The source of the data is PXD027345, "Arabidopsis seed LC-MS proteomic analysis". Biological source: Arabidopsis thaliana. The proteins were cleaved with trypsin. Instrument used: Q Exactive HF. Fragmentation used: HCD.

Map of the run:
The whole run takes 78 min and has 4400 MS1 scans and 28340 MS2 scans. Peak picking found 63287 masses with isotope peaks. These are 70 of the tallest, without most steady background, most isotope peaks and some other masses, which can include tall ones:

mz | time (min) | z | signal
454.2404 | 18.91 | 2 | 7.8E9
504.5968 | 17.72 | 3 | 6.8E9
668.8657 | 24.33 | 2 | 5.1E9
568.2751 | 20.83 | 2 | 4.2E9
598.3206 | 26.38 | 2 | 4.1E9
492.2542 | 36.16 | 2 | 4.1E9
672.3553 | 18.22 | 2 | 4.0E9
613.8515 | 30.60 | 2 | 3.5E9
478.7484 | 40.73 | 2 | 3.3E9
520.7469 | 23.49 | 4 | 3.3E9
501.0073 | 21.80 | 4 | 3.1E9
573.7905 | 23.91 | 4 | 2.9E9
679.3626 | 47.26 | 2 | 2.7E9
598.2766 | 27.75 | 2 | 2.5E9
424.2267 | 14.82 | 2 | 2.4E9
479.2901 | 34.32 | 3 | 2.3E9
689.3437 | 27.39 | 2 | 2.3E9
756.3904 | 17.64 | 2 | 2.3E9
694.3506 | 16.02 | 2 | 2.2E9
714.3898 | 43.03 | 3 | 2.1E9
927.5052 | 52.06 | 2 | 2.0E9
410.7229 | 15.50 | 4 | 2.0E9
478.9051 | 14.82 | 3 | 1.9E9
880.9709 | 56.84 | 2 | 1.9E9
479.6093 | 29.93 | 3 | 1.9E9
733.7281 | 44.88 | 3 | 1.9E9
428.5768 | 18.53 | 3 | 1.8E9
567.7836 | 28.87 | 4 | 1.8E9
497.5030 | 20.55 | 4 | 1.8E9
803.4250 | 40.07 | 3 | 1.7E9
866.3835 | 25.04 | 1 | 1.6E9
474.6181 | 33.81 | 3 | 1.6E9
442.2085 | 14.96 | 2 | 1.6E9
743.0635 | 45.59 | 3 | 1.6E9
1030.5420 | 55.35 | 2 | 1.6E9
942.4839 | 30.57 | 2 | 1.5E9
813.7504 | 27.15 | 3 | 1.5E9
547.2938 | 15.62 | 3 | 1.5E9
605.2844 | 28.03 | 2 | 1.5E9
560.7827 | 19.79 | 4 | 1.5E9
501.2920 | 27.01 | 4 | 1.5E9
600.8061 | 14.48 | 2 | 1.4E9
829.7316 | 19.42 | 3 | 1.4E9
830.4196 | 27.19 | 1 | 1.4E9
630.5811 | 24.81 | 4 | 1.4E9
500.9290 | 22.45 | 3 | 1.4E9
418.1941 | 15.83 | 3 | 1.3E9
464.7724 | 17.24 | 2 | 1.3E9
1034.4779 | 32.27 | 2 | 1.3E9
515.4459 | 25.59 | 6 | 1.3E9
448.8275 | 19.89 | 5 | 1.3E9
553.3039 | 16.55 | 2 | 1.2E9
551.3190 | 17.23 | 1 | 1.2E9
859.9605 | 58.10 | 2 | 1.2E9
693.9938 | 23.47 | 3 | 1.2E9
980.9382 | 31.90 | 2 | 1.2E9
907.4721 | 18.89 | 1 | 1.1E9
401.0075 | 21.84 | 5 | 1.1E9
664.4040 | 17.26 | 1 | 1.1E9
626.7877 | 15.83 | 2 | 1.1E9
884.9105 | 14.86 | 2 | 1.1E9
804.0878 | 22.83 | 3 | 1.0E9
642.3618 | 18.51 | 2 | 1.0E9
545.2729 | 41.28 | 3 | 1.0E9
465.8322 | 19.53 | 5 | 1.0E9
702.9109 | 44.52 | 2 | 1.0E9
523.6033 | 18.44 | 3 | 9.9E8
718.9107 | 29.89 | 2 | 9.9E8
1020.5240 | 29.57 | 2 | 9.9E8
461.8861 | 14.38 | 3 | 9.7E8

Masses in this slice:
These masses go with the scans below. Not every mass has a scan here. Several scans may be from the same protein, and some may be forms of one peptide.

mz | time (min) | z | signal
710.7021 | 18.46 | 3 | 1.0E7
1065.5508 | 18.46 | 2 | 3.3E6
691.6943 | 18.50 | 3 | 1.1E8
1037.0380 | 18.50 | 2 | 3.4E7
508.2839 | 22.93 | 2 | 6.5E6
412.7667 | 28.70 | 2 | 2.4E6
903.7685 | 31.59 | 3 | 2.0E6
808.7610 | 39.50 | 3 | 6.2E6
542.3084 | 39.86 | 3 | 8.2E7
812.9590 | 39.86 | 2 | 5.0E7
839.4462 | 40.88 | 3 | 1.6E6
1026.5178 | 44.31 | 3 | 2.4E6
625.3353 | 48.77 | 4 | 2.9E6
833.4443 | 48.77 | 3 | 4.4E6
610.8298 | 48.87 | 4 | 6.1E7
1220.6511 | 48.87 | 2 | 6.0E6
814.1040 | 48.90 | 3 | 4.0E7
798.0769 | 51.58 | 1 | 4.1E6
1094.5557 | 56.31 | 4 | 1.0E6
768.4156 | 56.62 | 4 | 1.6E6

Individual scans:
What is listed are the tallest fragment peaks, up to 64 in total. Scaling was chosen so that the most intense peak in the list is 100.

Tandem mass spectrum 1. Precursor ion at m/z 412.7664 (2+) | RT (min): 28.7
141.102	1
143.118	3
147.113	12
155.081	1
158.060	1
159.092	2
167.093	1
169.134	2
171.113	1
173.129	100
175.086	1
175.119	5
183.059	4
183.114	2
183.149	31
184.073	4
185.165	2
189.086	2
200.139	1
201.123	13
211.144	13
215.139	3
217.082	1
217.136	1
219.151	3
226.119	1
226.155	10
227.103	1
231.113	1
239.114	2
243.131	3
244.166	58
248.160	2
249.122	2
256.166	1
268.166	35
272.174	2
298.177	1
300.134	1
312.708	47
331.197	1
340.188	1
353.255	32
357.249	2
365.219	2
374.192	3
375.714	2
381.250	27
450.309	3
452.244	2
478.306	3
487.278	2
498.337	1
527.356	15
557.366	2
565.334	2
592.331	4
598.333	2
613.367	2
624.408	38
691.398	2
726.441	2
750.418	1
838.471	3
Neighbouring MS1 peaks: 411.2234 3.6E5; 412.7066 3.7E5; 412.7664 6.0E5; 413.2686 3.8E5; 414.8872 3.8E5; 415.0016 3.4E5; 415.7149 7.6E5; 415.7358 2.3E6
Peak identities: 147.11: y1 +K, 244.17: y2 +P, 357.25: y3 +I, 527.36: y5 +IG, 624.41: y6 +P, 312.71: y6++, 201.12: b2 +SL, 298.18: b3 +P, 226.16: y2-H2O, 183.11: b2-H2O, 173.13: a2, 143.12: int(IG-CO), 171.11: int(IG), 183.15: int(LP-CO), 211.14: int(LP), 268.17: int(PIG), 381.25: int(LPIG), 478.31: int(PIGIP)
Proposed sequence: SLPIGIPK - favoured, 65%

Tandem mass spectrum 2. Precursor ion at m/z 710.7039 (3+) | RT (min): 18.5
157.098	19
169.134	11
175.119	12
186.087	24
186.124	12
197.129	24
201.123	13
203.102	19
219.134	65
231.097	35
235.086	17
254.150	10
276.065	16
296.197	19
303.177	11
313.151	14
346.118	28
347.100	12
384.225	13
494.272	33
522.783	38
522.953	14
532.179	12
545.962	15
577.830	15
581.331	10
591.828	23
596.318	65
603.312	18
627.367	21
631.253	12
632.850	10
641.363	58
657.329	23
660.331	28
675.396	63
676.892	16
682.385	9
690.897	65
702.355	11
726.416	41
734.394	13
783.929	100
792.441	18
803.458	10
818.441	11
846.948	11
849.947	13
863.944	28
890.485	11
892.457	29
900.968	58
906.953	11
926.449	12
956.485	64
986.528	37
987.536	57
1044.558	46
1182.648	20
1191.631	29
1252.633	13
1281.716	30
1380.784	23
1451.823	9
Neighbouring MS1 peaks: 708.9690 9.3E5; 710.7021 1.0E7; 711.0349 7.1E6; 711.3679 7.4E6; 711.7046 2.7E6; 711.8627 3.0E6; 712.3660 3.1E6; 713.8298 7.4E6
Peak identities: 219.13: y2 +LS, 157.10: b2 +VG, 603.31: b7, 986.53: b10 +PTK[Carbamidomethyl], 1182.65: b12 +PV, 591.83: b12++, 1281.72: b13 +V, 641.36: b13++, 1380.78: b14 +V, 690.90: b14++, 1451.82: b15 +A, 726.42: b15++, 783.93: b16++ +D, 863.94: b17++ +C[Carbamidomethyl], 892.46: b18++ +G, 956.49: b19++ +Q, 201.12: y2-H2O, 313.15: b4-H2O, 632.85: b13-NH3++, 682.39: b14-NH3++, 169.13: int(PV-CO), 186.09: int(GQ), 186.12: int(GK), 197.13: int(PV), 276.07: int(DC[Carbamidomethyl]), 296.20: int(PVV), 346.12: int(C[Carbamidomethyl]GQ), 347.10: int(ADC[Carbamidomethyl]), 384.23: int(PTK[Carbamidomethyl]), 581.33: int(PVVVAD)
Proposed sequence: VGSSSGKPTK[Carbamidomethyl]PVVVADC[Carbamidomethyl]GQLS - outside chance, 35%; VGSSSGK[Carbamidomethyl]PTKPVVVADC[Carbamidomethyl]GQLS - outside chance, 35%
The peaks do not settle the modification site.

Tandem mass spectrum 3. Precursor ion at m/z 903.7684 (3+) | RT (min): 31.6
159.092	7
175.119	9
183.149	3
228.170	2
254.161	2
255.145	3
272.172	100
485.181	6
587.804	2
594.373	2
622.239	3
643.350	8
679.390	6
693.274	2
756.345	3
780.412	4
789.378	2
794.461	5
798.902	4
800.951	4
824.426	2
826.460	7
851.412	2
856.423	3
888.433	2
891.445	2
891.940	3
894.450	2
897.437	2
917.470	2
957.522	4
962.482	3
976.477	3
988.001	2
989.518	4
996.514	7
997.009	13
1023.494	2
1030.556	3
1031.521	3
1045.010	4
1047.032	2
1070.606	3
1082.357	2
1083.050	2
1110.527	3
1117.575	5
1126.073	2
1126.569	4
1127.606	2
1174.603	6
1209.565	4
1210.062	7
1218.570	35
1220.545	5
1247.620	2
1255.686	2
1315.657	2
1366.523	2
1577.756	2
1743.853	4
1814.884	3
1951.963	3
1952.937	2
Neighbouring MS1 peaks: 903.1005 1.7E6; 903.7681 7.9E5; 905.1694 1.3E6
Peak identities: 175.12: y1 +R, 272.17: y2 +P, 756.35: y6, 594.37: b6, 794.46: b8 +AE, 957.52: b9 +Y, 1070.61: b10 +L, 1127.61: b11 +G, 1255.69: b13 +GA, 1743.85: b17, 1814.88: b18 +A, 1951.96: b19 +H, 976.48: b19++, 1045.01: b20++ +H, 1110.53: b21++ +M, 1218.57: b23++ +TD, 254.16: y2-H2O, 255.15: y2-NH3, 1209.57: b23-H2O++, 1210.06: b23-NH3++, 897.44: p-NH3+++, 485.18: int(HMTD)
Proposed sequence: RGAPIVAEYLGGAVNC[Carbamidomethyl]DAHHMTDPR with an M+2 precursor - secure, 99%

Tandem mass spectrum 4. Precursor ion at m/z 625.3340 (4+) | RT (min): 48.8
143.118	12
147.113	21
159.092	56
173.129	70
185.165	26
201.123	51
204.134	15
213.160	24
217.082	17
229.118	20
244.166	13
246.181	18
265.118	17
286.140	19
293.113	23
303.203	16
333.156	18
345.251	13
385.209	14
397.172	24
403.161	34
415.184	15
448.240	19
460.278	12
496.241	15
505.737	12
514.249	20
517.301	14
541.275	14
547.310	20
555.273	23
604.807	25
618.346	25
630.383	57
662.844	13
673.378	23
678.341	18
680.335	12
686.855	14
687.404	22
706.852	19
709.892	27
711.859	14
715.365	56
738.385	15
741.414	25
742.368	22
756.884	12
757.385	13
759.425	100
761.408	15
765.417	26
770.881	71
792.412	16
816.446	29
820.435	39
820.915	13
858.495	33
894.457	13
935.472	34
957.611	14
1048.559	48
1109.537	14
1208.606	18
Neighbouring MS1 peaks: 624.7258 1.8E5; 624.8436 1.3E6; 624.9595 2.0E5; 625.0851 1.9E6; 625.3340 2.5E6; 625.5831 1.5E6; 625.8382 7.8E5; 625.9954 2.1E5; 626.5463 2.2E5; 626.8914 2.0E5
Peak identities: no ion series assigned
Proposed sequence: unknown

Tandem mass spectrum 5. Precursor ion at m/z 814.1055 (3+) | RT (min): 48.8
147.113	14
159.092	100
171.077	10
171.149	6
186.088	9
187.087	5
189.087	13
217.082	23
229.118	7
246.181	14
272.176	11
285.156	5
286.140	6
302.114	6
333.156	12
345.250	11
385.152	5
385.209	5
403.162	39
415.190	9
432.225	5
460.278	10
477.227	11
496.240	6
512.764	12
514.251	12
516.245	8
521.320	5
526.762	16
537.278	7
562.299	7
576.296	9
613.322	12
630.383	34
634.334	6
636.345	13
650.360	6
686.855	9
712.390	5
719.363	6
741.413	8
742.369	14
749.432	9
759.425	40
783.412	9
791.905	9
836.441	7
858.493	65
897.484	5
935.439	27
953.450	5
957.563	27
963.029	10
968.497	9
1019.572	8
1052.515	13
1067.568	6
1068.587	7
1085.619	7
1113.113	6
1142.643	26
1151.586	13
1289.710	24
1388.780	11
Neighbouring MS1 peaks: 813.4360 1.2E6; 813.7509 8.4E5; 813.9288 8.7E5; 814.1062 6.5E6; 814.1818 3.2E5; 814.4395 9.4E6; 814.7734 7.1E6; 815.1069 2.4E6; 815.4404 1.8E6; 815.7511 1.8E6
Peak identities: 147.11: y1 +K, 246.18: y2 +V, 345.25: y3 +V, 460.28: y4 +D, 630.38: y6 +GL, 759.43: y7 +E, 858.49: y8 +V, 957.56: y9 +V, 1085.62: y10 +Q, 1142.64: y11 +G, 1289.71: y12 +F, 1388.78: y13 +V, 963.03: y18++, 1019.57: y19++ +L, 217.08: b2 +TD, 403.16: b3 +W, 516.25: b4 +L, 953.45: b8, 477.23: b8++, 1052.52: b9 +V, 526.76: b9++, 1151.59: b10 +V, 576.30: b10++, 742.37: b13++ +FGQ, 791.91: b14++ +V, 741.41: y7-H2O, 1068.59: y10-NH3, 385.15: b3-H2O, 935.44: b8-H2O, 189.09: a2, 186.09: int(GQ), 229.12: int(LD), 285.16: int(GQV), 286.14: int(LDG), 302.11: int(DW), 333.16: int(FGQ), 385.21: int(VVEG), 432.23: int(VFGQ), 159.09: imm W
Proposed sequence: TDWLDGKHVVFGQVVEGLDVVK - secure, 99%

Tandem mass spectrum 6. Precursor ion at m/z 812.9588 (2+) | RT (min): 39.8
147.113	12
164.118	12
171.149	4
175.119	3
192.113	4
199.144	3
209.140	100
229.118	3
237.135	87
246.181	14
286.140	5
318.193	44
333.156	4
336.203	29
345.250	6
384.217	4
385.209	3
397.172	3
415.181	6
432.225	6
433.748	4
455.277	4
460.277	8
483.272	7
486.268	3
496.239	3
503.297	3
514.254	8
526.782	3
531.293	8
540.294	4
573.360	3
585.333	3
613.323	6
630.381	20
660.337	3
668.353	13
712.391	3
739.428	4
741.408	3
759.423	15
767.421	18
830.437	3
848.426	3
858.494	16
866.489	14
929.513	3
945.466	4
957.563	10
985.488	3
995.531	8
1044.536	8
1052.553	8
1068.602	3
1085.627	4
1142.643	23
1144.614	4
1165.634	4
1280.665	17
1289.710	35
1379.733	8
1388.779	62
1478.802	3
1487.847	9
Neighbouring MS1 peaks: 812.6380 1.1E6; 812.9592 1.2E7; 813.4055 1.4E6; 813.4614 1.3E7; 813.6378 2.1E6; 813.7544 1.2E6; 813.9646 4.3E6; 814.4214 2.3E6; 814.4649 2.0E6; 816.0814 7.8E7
Relative to scan 5, this peptide measures about 815.39 Da lighter. The peaks in common include that scan's y6, y7, y8, y9, y10, y11, y12 and y13. Shifted by that mass, divided by the ion's charge: scan 5's b10 to 336.20 (b3 here), b14++ to 384.22 (b7++ here).
Peak identities: 147.11: y1 +K, 246.18: y2 +V, 345.25: y3 +V, 460.28: y4 +D, 573.36: y5 +L, 630.38: y6 +G, 759.42: y7 +E, 858.49: y8 +V, 957.56: y9 +V, 1085.63: y10 +Q, 1142.64: y11 +G, 1289.71: y12 +F, 1388.78: y13 +V, 1487.85: y14 +V, 237.14: b2 +HV, 336.20: b3 +V, 483.27: b4 +F, 540.29: b5 +G, 668.35: b6 +Q, 767.42: b7 +V, 384.22: b7++, 866.49: b8 +V, 433.75: b8++, 995.53: b9 +E, 1052.55: b10 +G, 526.78: b10++, 1165.63: b11 +L, 1280.67: b12 +D, 1379.73: b13 +V, 1478.80: b14 +V, 741.41: y7-H2O, 1068.60: y10-NH3, 318.19: b3-H2O, 209.14: a2, 455.28: a4, 739.43: a7, 171.15: int(VV-CO), 199.14: int(VV), 229.12: int(VE), 286.14: int(VEG), 333.16: int(FGQ), 385.21: int(VVEG), 415.18: int(EGLD), 432.23: int(VFGQ)
Proposed sequence: HVVFGQVVEGLDVVK - secure, 99%

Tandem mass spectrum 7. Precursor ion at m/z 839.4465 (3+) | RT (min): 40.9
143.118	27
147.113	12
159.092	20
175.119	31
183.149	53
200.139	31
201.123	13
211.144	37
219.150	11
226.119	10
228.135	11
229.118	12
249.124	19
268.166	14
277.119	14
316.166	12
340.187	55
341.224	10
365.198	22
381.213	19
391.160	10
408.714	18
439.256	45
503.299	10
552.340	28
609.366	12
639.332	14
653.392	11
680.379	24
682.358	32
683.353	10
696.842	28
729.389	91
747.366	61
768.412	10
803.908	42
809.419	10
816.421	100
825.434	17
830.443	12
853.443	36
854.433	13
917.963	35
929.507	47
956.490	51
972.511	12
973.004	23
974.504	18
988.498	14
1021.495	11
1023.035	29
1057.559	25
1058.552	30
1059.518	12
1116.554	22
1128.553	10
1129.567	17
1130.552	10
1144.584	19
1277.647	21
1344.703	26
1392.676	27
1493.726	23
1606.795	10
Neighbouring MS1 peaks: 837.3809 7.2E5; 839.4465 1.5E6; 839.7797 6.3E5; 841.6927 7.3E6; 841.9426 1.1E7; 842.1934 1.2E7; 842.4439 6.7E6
Peak identities: no ion series assigned
Proposed sequence: no confident match

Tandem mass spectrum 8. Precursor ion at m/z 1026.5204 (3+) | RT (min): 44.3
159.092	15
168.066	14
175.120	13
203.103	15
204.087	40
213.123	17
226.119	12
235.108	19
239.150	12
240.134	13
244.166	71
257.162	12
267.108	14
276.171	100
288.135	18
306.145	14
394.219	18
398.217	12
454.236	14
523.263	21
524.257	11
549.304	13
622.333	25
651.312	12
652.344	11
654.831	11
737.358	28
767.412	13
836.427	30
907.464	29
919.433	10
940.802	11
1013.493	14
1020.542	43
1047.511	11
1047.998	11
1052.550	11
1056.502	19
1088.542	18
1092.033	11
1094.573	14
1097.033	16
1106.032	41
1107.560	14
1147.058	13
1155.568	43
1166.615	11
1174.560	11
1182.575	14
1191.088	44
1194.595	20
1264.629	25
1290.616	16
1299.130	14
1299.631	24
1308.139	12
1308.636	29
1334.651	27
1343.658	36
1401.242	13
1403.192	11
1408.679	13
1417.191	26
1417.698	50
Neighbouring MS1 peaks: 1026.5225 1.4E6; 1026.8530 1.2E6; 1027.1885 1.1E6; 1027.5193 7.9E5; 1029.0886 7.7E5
Peak identities: 244.17: y2 +KP, 549.30: y5 +SAF, 767.41: y7 +AF, 1166.62: y11, 652.34: y12++ +H, 940.80: y27+++, 257.16: b2 +KQ, 394.22: b3 +H, 523.26: b4 +E, 622.33: b5 +V, 737.36: b6 +D, 836.43: b7 +V, 907.46: b8 +A, 454.24: b8++, 1020.54: b9 +I, 654.83: b12++ +SNS, 1056.50: b20++, 1106.03: b21++ +V, 1155.57: b22++ +V, 1191.09: b23++ +A, 1264.63: b24++ +F, 1308.14: b25++ +S, 1343.66: b26++ +A, 1417.19: b27++ +F, 239.15: b2-H2O, 240.13: b2-NH3, 1097.03: b21-H2O++, 1147.06: b22-NH3++, 1182.58: b23-NH3++, 1299.13: b25-H2O++, 1299.63: b25-NH3++, 1334.65: b26-H2O++, 1408.68: b27-NH3++, 235.11: int(SF), 267.11: int(HE), 276.17: int(FK), 288.14: int(AFS-H2O), 306.15: int(AFS), 1308.64: b25++ iso1, 1417.70: b27++ iso1
Proposed sequence: KQHEVDVAISNSFGFGGHNSVVAFSAFKP with an M+1 precursor - secure, 99%

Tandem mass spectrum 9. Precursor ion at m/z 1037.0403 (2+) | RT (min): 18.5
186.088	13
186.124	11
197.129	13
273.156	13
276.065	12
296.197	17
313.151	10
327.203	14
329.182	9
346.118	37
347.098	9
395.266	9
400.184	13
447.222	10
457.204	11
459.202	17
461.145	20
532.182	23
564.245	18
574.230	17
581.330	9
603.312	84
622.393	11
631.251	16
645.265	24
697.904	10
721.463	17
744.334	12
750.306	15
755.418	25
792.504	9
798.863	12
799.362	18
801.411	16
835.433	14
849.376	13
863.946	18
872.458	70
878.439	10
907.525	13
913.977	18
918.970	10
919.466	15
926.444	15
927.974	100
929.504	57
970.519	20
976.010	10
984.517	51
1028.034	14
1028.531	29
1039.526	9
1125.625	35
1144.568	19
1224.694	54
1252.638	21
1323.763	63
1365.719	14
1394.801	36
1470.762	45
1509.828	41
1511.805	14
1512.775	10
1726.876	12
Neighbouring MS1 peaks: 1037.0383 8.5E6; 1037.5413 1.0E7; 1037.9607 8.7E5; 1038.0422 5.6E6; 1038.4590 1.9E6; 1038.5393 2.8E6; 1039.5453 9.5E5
Peak identities: 564.25: y5, 750.31: y7 +AD, 849.38: y8 +V, 1144.57: y11 +PVV, 1470.76: y14 +PTK, 603.31: b7, 801.41: b9 +PT, 929.50: b10 +K, 1125.63: b12 +PV, 1224.69: b13 +V, 1323.76: b14 +V, 1394.80: b15 +A, 697.90: b15++, 1509.83: b16 +D, 755.42: b16++, 835.43: b17++ +C[Carbamidomethyl], 1726.88: b18 +G, 863.95: b18++, 927.97: b19++ +Q, 984.52: b20++ +L, 329.18: y3-H2O, 313.15: b4-H2O, 400.18: b5-H2O, 457.20: b6-H2O, 918.97: b19-H2O++, 919.47: b19-NH3++, 976.01: b20-NH3++, 1028.03: p-H2O++, 1028.53: p-NH3++, 186.09: int(GQ), 186.12: int(GK), 197.13: int(PV), 273.16: int(SGK), 276.07: int(DC[Carbamidomethyl]), 296.20: int(PVV), 327.20: int(KPT), 346.12: int(C[Carbamidomethyl]GQ), 395.27: int(PVVV), 459.20: int(C[Carbamidomethyl]GQL), 461.15: int(DC[Carbamidomethyl]GQ), 581.33: int(PVVVAD), 622.39: int(PTKPVV)
Proposed sequence: VGSSSGKPTKPVVVADC[Carbamidomethyl]GQLS - secure, 99%

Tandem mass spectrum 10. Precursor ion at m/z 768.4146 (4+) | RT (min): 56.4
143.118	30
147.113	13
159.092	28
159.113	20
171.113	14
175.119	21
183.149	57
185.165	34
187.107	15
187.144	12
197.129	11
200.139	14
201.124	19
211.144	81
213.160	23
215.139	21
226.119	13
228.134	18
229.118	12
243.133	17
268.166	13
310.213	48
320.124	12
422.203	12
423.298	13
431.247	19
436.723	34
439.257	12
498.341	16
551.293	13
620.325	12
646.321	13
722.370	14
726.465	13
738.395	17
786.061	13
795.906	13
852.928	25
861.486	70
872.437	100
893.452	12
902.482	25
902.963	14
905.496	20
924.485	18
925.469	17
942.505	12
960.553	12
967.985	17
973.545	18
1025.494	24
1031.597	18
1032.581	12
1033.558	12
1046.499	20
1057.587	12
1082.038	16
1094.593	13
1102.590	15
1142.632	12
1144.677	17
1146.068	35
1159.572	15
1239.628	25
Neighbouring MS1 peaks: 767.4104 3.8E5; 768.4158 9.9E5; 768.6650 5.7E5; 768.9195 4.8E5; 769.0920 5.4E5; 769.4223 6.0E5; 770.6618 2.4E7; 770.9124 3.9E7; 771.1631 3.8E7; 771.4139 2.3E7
Peak identities: 175.12: y1 +R, 551.29: y4 +FQT, 872.44: y7 +PSH, 436.72: y7++, 722.37: y13++, 795.91: y14++ +F, 852.93: y15++ +N, 967.99: y17++ +MV, 1025.49: y18++ +D, 1082.04: y19++ +L, 1146.07: y21++ +GA, 171.11: b2 +GI, 268.17: b3 +P, 893.45: y16-H2O++, 143.12: a2, 228.13: int(VGA), 310.21: int(PLV), 423.30: int(IPLV)
Proposed sequence: GIPLVLSVGALDMVNFGGKDTIPSHFQTR with an M+1 precursor - probable, 90%

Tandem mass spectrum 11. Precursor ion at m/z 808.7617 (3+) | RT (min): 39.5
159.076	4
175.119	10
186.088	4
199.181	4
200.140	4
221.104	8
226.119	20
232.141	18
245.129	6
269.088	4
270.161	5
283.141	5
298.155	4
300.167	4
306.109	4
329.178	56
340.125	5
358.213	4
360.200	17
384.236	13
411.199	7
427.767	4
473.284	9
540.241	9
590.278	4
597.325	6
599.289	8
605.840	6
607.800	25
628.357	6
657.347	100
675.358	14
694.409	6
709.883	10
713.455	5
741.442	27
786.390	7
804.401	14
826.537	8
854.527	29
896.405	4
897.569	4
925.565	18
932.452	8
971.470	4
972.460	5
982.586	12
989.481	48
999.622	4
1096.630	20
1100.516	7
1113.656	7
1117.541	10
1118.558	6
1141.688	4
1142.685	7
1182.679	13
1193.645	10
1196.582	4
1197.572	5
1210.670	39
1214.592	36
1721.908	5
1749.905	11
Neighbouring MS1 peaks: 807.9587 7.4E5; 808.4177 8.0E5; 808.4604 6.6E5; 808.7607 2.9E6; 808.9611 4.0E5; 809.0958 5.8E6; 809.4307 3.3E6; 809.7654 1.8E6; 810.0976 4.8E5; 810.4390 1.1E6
Peak identities: no ion series assigned
Proposed sequence: not identified

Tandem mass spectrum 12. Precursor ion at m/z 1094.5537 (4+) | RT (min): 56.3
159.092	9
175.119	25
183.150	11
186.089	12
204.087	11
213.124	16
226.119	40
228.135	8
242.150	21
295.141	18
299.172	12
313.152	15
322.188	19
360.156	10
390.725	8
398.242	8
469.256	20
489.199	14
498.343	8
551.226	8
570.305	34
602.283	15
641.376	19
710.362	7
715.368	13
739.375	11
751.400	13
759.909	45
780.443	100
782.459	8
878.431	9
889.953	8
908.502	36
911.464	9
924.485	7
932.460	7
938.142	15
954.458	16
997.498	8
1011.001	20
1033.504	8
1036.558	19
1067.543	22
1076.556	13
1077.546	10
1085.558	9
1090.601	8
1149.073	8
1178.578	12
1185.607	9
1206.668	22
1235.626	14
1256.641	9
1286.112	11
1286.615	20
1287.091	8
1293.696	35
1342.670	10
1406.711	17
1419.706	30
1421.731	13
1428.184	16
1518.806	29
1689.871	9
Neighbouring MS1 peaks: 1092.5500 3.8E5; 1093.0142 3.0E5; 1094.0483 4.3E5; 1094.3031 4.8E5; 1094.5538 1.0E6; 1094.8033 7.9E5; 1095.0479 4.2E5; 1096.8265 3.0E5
Peak identities: 175.12: y1 +R, 322.19: y2 +F, 469.26: y3 +F, 570.31: y4 +T, 780.44: y6 +PI, 390.73: y6++, 908.50: y7 +Q, 1036.56: y8 +Q, 1206.67: y10 +LG, 1293.70: y11 +S, 1518.81: y13 +PQ, 759.91: y13++, 1689.87: y15 +GN, 242.15: b2 +LQ, 1185.61: b10, 1256.64: b11 +A, 1419.71: b12 +Y, 710.36: b12++, 954.46: b16++, 1011.00: b17++ +I, 1067.54: b18++ +I, 1149.07: b19++ +Y, 1286.11: b21++ +C[Carbamidomethyl]N, 1428.18: b24++ +IGN, 1076.56: y9-NH3, 751.40: y13-NH3++, 924.49: b8-H2O, 186.09: int(GQ), 226.12: int(PQ), 228.14: int(NI), 295.14: int(PQS-H2O), 299.17: int(LGQ), 313.15: int(PQS), 360.16: int(PFD), 489.20: int(PFDE), 551.23: int(IYC[Carbamidomethyl]N), 602.28: int(PFDEI), 715.37: int(PFDEII), 1286.62: b21++ iso1
Proposed sequence: LQEDLKTNKDAYPFDEIIYC[Carbamidomethyl]NIGNPQSLGQQPITFFR with an M+2 precursor - secure, 99%

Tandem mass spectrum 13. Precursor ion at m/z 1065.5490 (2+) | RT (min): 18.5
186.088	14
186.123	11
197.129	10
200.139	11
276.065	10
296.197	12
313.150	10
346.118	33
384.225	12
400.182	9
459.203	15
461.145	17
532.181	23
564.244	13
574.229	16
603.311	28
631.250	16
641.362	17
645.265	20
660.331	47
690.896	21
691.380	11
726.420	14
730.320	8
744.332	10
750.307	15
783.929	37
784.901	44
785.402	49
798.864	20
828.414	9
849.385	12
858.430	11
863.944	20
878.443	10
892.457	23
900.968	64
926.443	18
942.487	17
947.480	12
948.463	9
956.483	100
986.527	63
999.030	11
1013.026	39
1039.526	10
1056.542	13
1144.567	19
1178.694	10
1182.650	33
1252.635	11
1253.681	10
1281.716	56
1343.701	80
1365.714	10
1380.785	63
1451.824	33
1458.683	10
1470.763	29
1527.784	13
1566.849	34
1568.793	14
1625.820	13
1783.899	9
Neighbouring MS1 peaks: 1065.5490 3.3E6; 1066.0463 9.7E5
Relative to scan 9, this peptide measures about 57.02 Da heavier. Shared peaks include scan 9's y5, y7, y8, y11 and y14. Shifted by that mass: that scan's b7 to 660.33, b9 to 858.43, b10 to 986.53, b12 to 1182.65, b13 to 1281.72.
Peak identities: 564.24: y5, 750.31: y7 +AD, 849.39: y8 +V, 1144.57: y11 +PVV, 1470.76: y14 +PTK, 660.33: b7, 858.43: b9 +PT, 986.53: b10 +K, 1182.65: b12 +PV, 1281.72: b13 +V, 641.36: b13++, 1380.79: b14 +V, 690.90: b14++, 1451.82: b15 +A, 726.42: b15++, 1566.85: b16 +D, 783.93: b16++, 863.94: b17++ +C[Carbamidomethyl], 1783.90: b18 +G, 892.46: b18++, 956.48: b19++ +Q, 1013.03: b20++ +L, 313.15: b4-H2O, 400.18: b5-H2O, 947.48: b19-H2O++, 1056.54: p-H2O++, 186.09: int(GQ), 197.13: int(PV), 276.07: int(DC[Carbamidomethyl]), 296.20: int(PVV), 346.12: int(C[Carbamidomethyl]GQ), 384.23: int(K[Carbamidomethyl]PT), 459.20: int(C[Carbamidomethyl]GQL), 461.15: int(DC[Carbamidomethyl]GQ)
Proposed sequence: VGSSSGK[Carbamidomethyl]PTKPVVVADC[Carbamidomethyl]GQLS - favoured, 65%

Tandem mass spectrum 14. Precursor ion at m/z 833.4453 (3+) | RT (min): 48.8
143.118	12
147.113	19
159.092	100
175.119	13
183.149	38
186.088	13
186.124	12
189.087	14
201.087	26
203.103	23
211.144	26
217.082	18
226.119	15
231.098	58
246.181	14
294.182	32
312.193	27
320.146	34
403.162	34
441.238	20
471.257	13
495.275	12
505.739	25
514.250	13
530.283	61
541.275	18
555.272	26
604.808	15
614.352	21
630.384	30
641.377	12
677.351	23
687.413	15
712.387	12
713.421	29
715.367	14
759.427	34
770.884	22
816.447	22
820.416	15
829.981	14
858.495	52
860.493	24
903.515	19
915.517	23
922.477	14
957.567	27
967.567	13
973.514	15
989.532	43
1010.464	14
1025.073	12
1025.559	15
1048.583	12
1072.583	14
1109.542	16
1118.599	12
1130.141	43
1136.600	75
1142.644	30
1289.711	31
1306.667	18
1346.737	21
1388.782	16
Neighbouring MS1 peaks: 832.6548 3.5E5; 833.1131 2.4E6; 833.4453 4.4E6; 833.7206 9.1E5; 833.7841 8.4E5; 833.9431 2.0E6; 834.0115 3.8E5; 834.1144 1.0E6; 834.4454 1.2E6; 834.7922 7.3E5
Compared with scan 5, this peptide measures about 58.02 Da heavier. Shared peaks include scan 5's y2, y6, y7, y8, y9, y11, y12 and y13. Shifted by that mass, divided by the ion's charge: scan 5's y19++ to 1048.58.
Peak identities: 147.11: y1 +K, 246.18: y2 +V, 630.38: y6, 759.43: y7 +E, 858.50: y8 +V, 957.57: y9 +V, 1142.64: y11 +GQ, 1289.71: y12 +F, 1388.78: y13 +V, 1048.58: y19++, 217.08: b2 +TD, 403.16: b3 +W, 189.09: a2, 159.09: imm W
Proposed sequence: TDWLDGK[Carboxymethyl]HVVFGQVVEGLDVVK - favoured, 65%

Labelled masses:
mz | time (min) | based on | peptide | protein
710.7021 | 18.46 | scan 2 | VGSSSGKPTK[Carbamidomethyl]PVVVADC[Carbamidomethyl]GQLS (only a guess) | CYP18-3, if the peptide is right
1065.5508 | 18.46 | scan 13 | VGSSSGK[Carbamidomethyl]PTKPVVVADC[Carbamidomethyl]GQLS (uncertain) | CYP18-3, if the peptide is right
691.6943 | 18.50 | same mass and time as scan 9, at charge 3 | VGSSSGKPTKPVVVADC[Carbamidomethyl]GQLS | CYP18-3
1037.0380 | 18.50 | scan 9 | VGSSSGKPTKPVVVADC[Carbamidomethyl]GQLS | CYP18-3
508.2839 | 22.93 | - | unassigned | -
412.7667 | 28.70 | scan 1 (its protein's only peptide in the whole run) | SLPIGIPK (uncertain) | AT5G66420 protein (Q9FJZ7), if the peptide is right (rests on one peptide)
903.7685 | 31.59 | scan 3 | RGAPIVAEYLGGAVNC[Carbamidomethyl]DAHHMTDPR with an M+2 precursor | KAS1
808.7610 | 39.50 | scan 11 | unassigned | -
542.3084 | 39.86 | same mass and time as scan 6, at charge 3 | HVVFGQVVEGLDVVK | CYP18-3 (or a close relative)
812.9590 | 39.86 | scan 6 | HVVFGQVVEGLDVVK | CYP18-3 (or a close relative)
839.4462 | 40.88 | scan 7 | unassigned | -
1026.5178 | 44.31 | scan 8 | KQHEVDVAISNSFGFGGHNSVVAFSAFKP with an M+1 precursor | KAS1
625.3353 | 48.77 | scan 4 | unassigned | -
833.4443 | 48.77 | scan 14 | TDWLDGK[Carboxymethyl]HVVFGQVVEGLDVVK (uncertain) | CYP18-3 (or a close relative), if the peptide is right
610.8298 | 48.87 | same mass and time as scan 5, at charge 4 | TDWLDGKHVVFGQVVEGLDVVK | CYP18-3 (or a close relative)
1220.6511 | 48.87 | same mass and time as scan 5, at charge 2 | TDWLDGKHVVFGQVVEGLDVVK | CYP18-3 (or a close relative)
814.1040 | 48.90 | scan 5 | TDWLDGKHVVFGQVVEGLDVVK | CYP18-3 (or a close relative)
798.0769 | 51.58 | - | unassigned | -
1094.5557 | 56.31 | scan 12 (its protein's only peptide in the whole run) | LQEDLKTNKDAYPFDEIIYC[Carbamidomethyl]NIGNPQSLGQQPITFFR with an M+2 precursor | ALAAT1 (rests on one peptide)
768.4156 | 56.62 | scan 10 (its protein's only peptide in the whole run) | GIPLVLSVGALDMVNFGGKDTIPSHFQTR with an M+1 precursor | AT5G66420 protein (Q9FJZ7) (rests on one peptide)

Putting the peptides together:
- Scans 3 and 8: 2 peptides of 3-oxoacyl-[acyl-carrier-protein] synthase I, chloroplastic (KAS1, P52410). These scans cover residues 310-334 and 445-473 of its 473 residues.
- Scans 5, 6 and 9: 3 peptides of Peptidyl-prolyl cis-trans isomerase CYP18-3 (CYP18-3, P34790). These scans cover residues 126-147 and 152-172 of its 172 residues. 2 of the peptides could also come from a close relative. Scans 2, 13 and 14 may belong here too.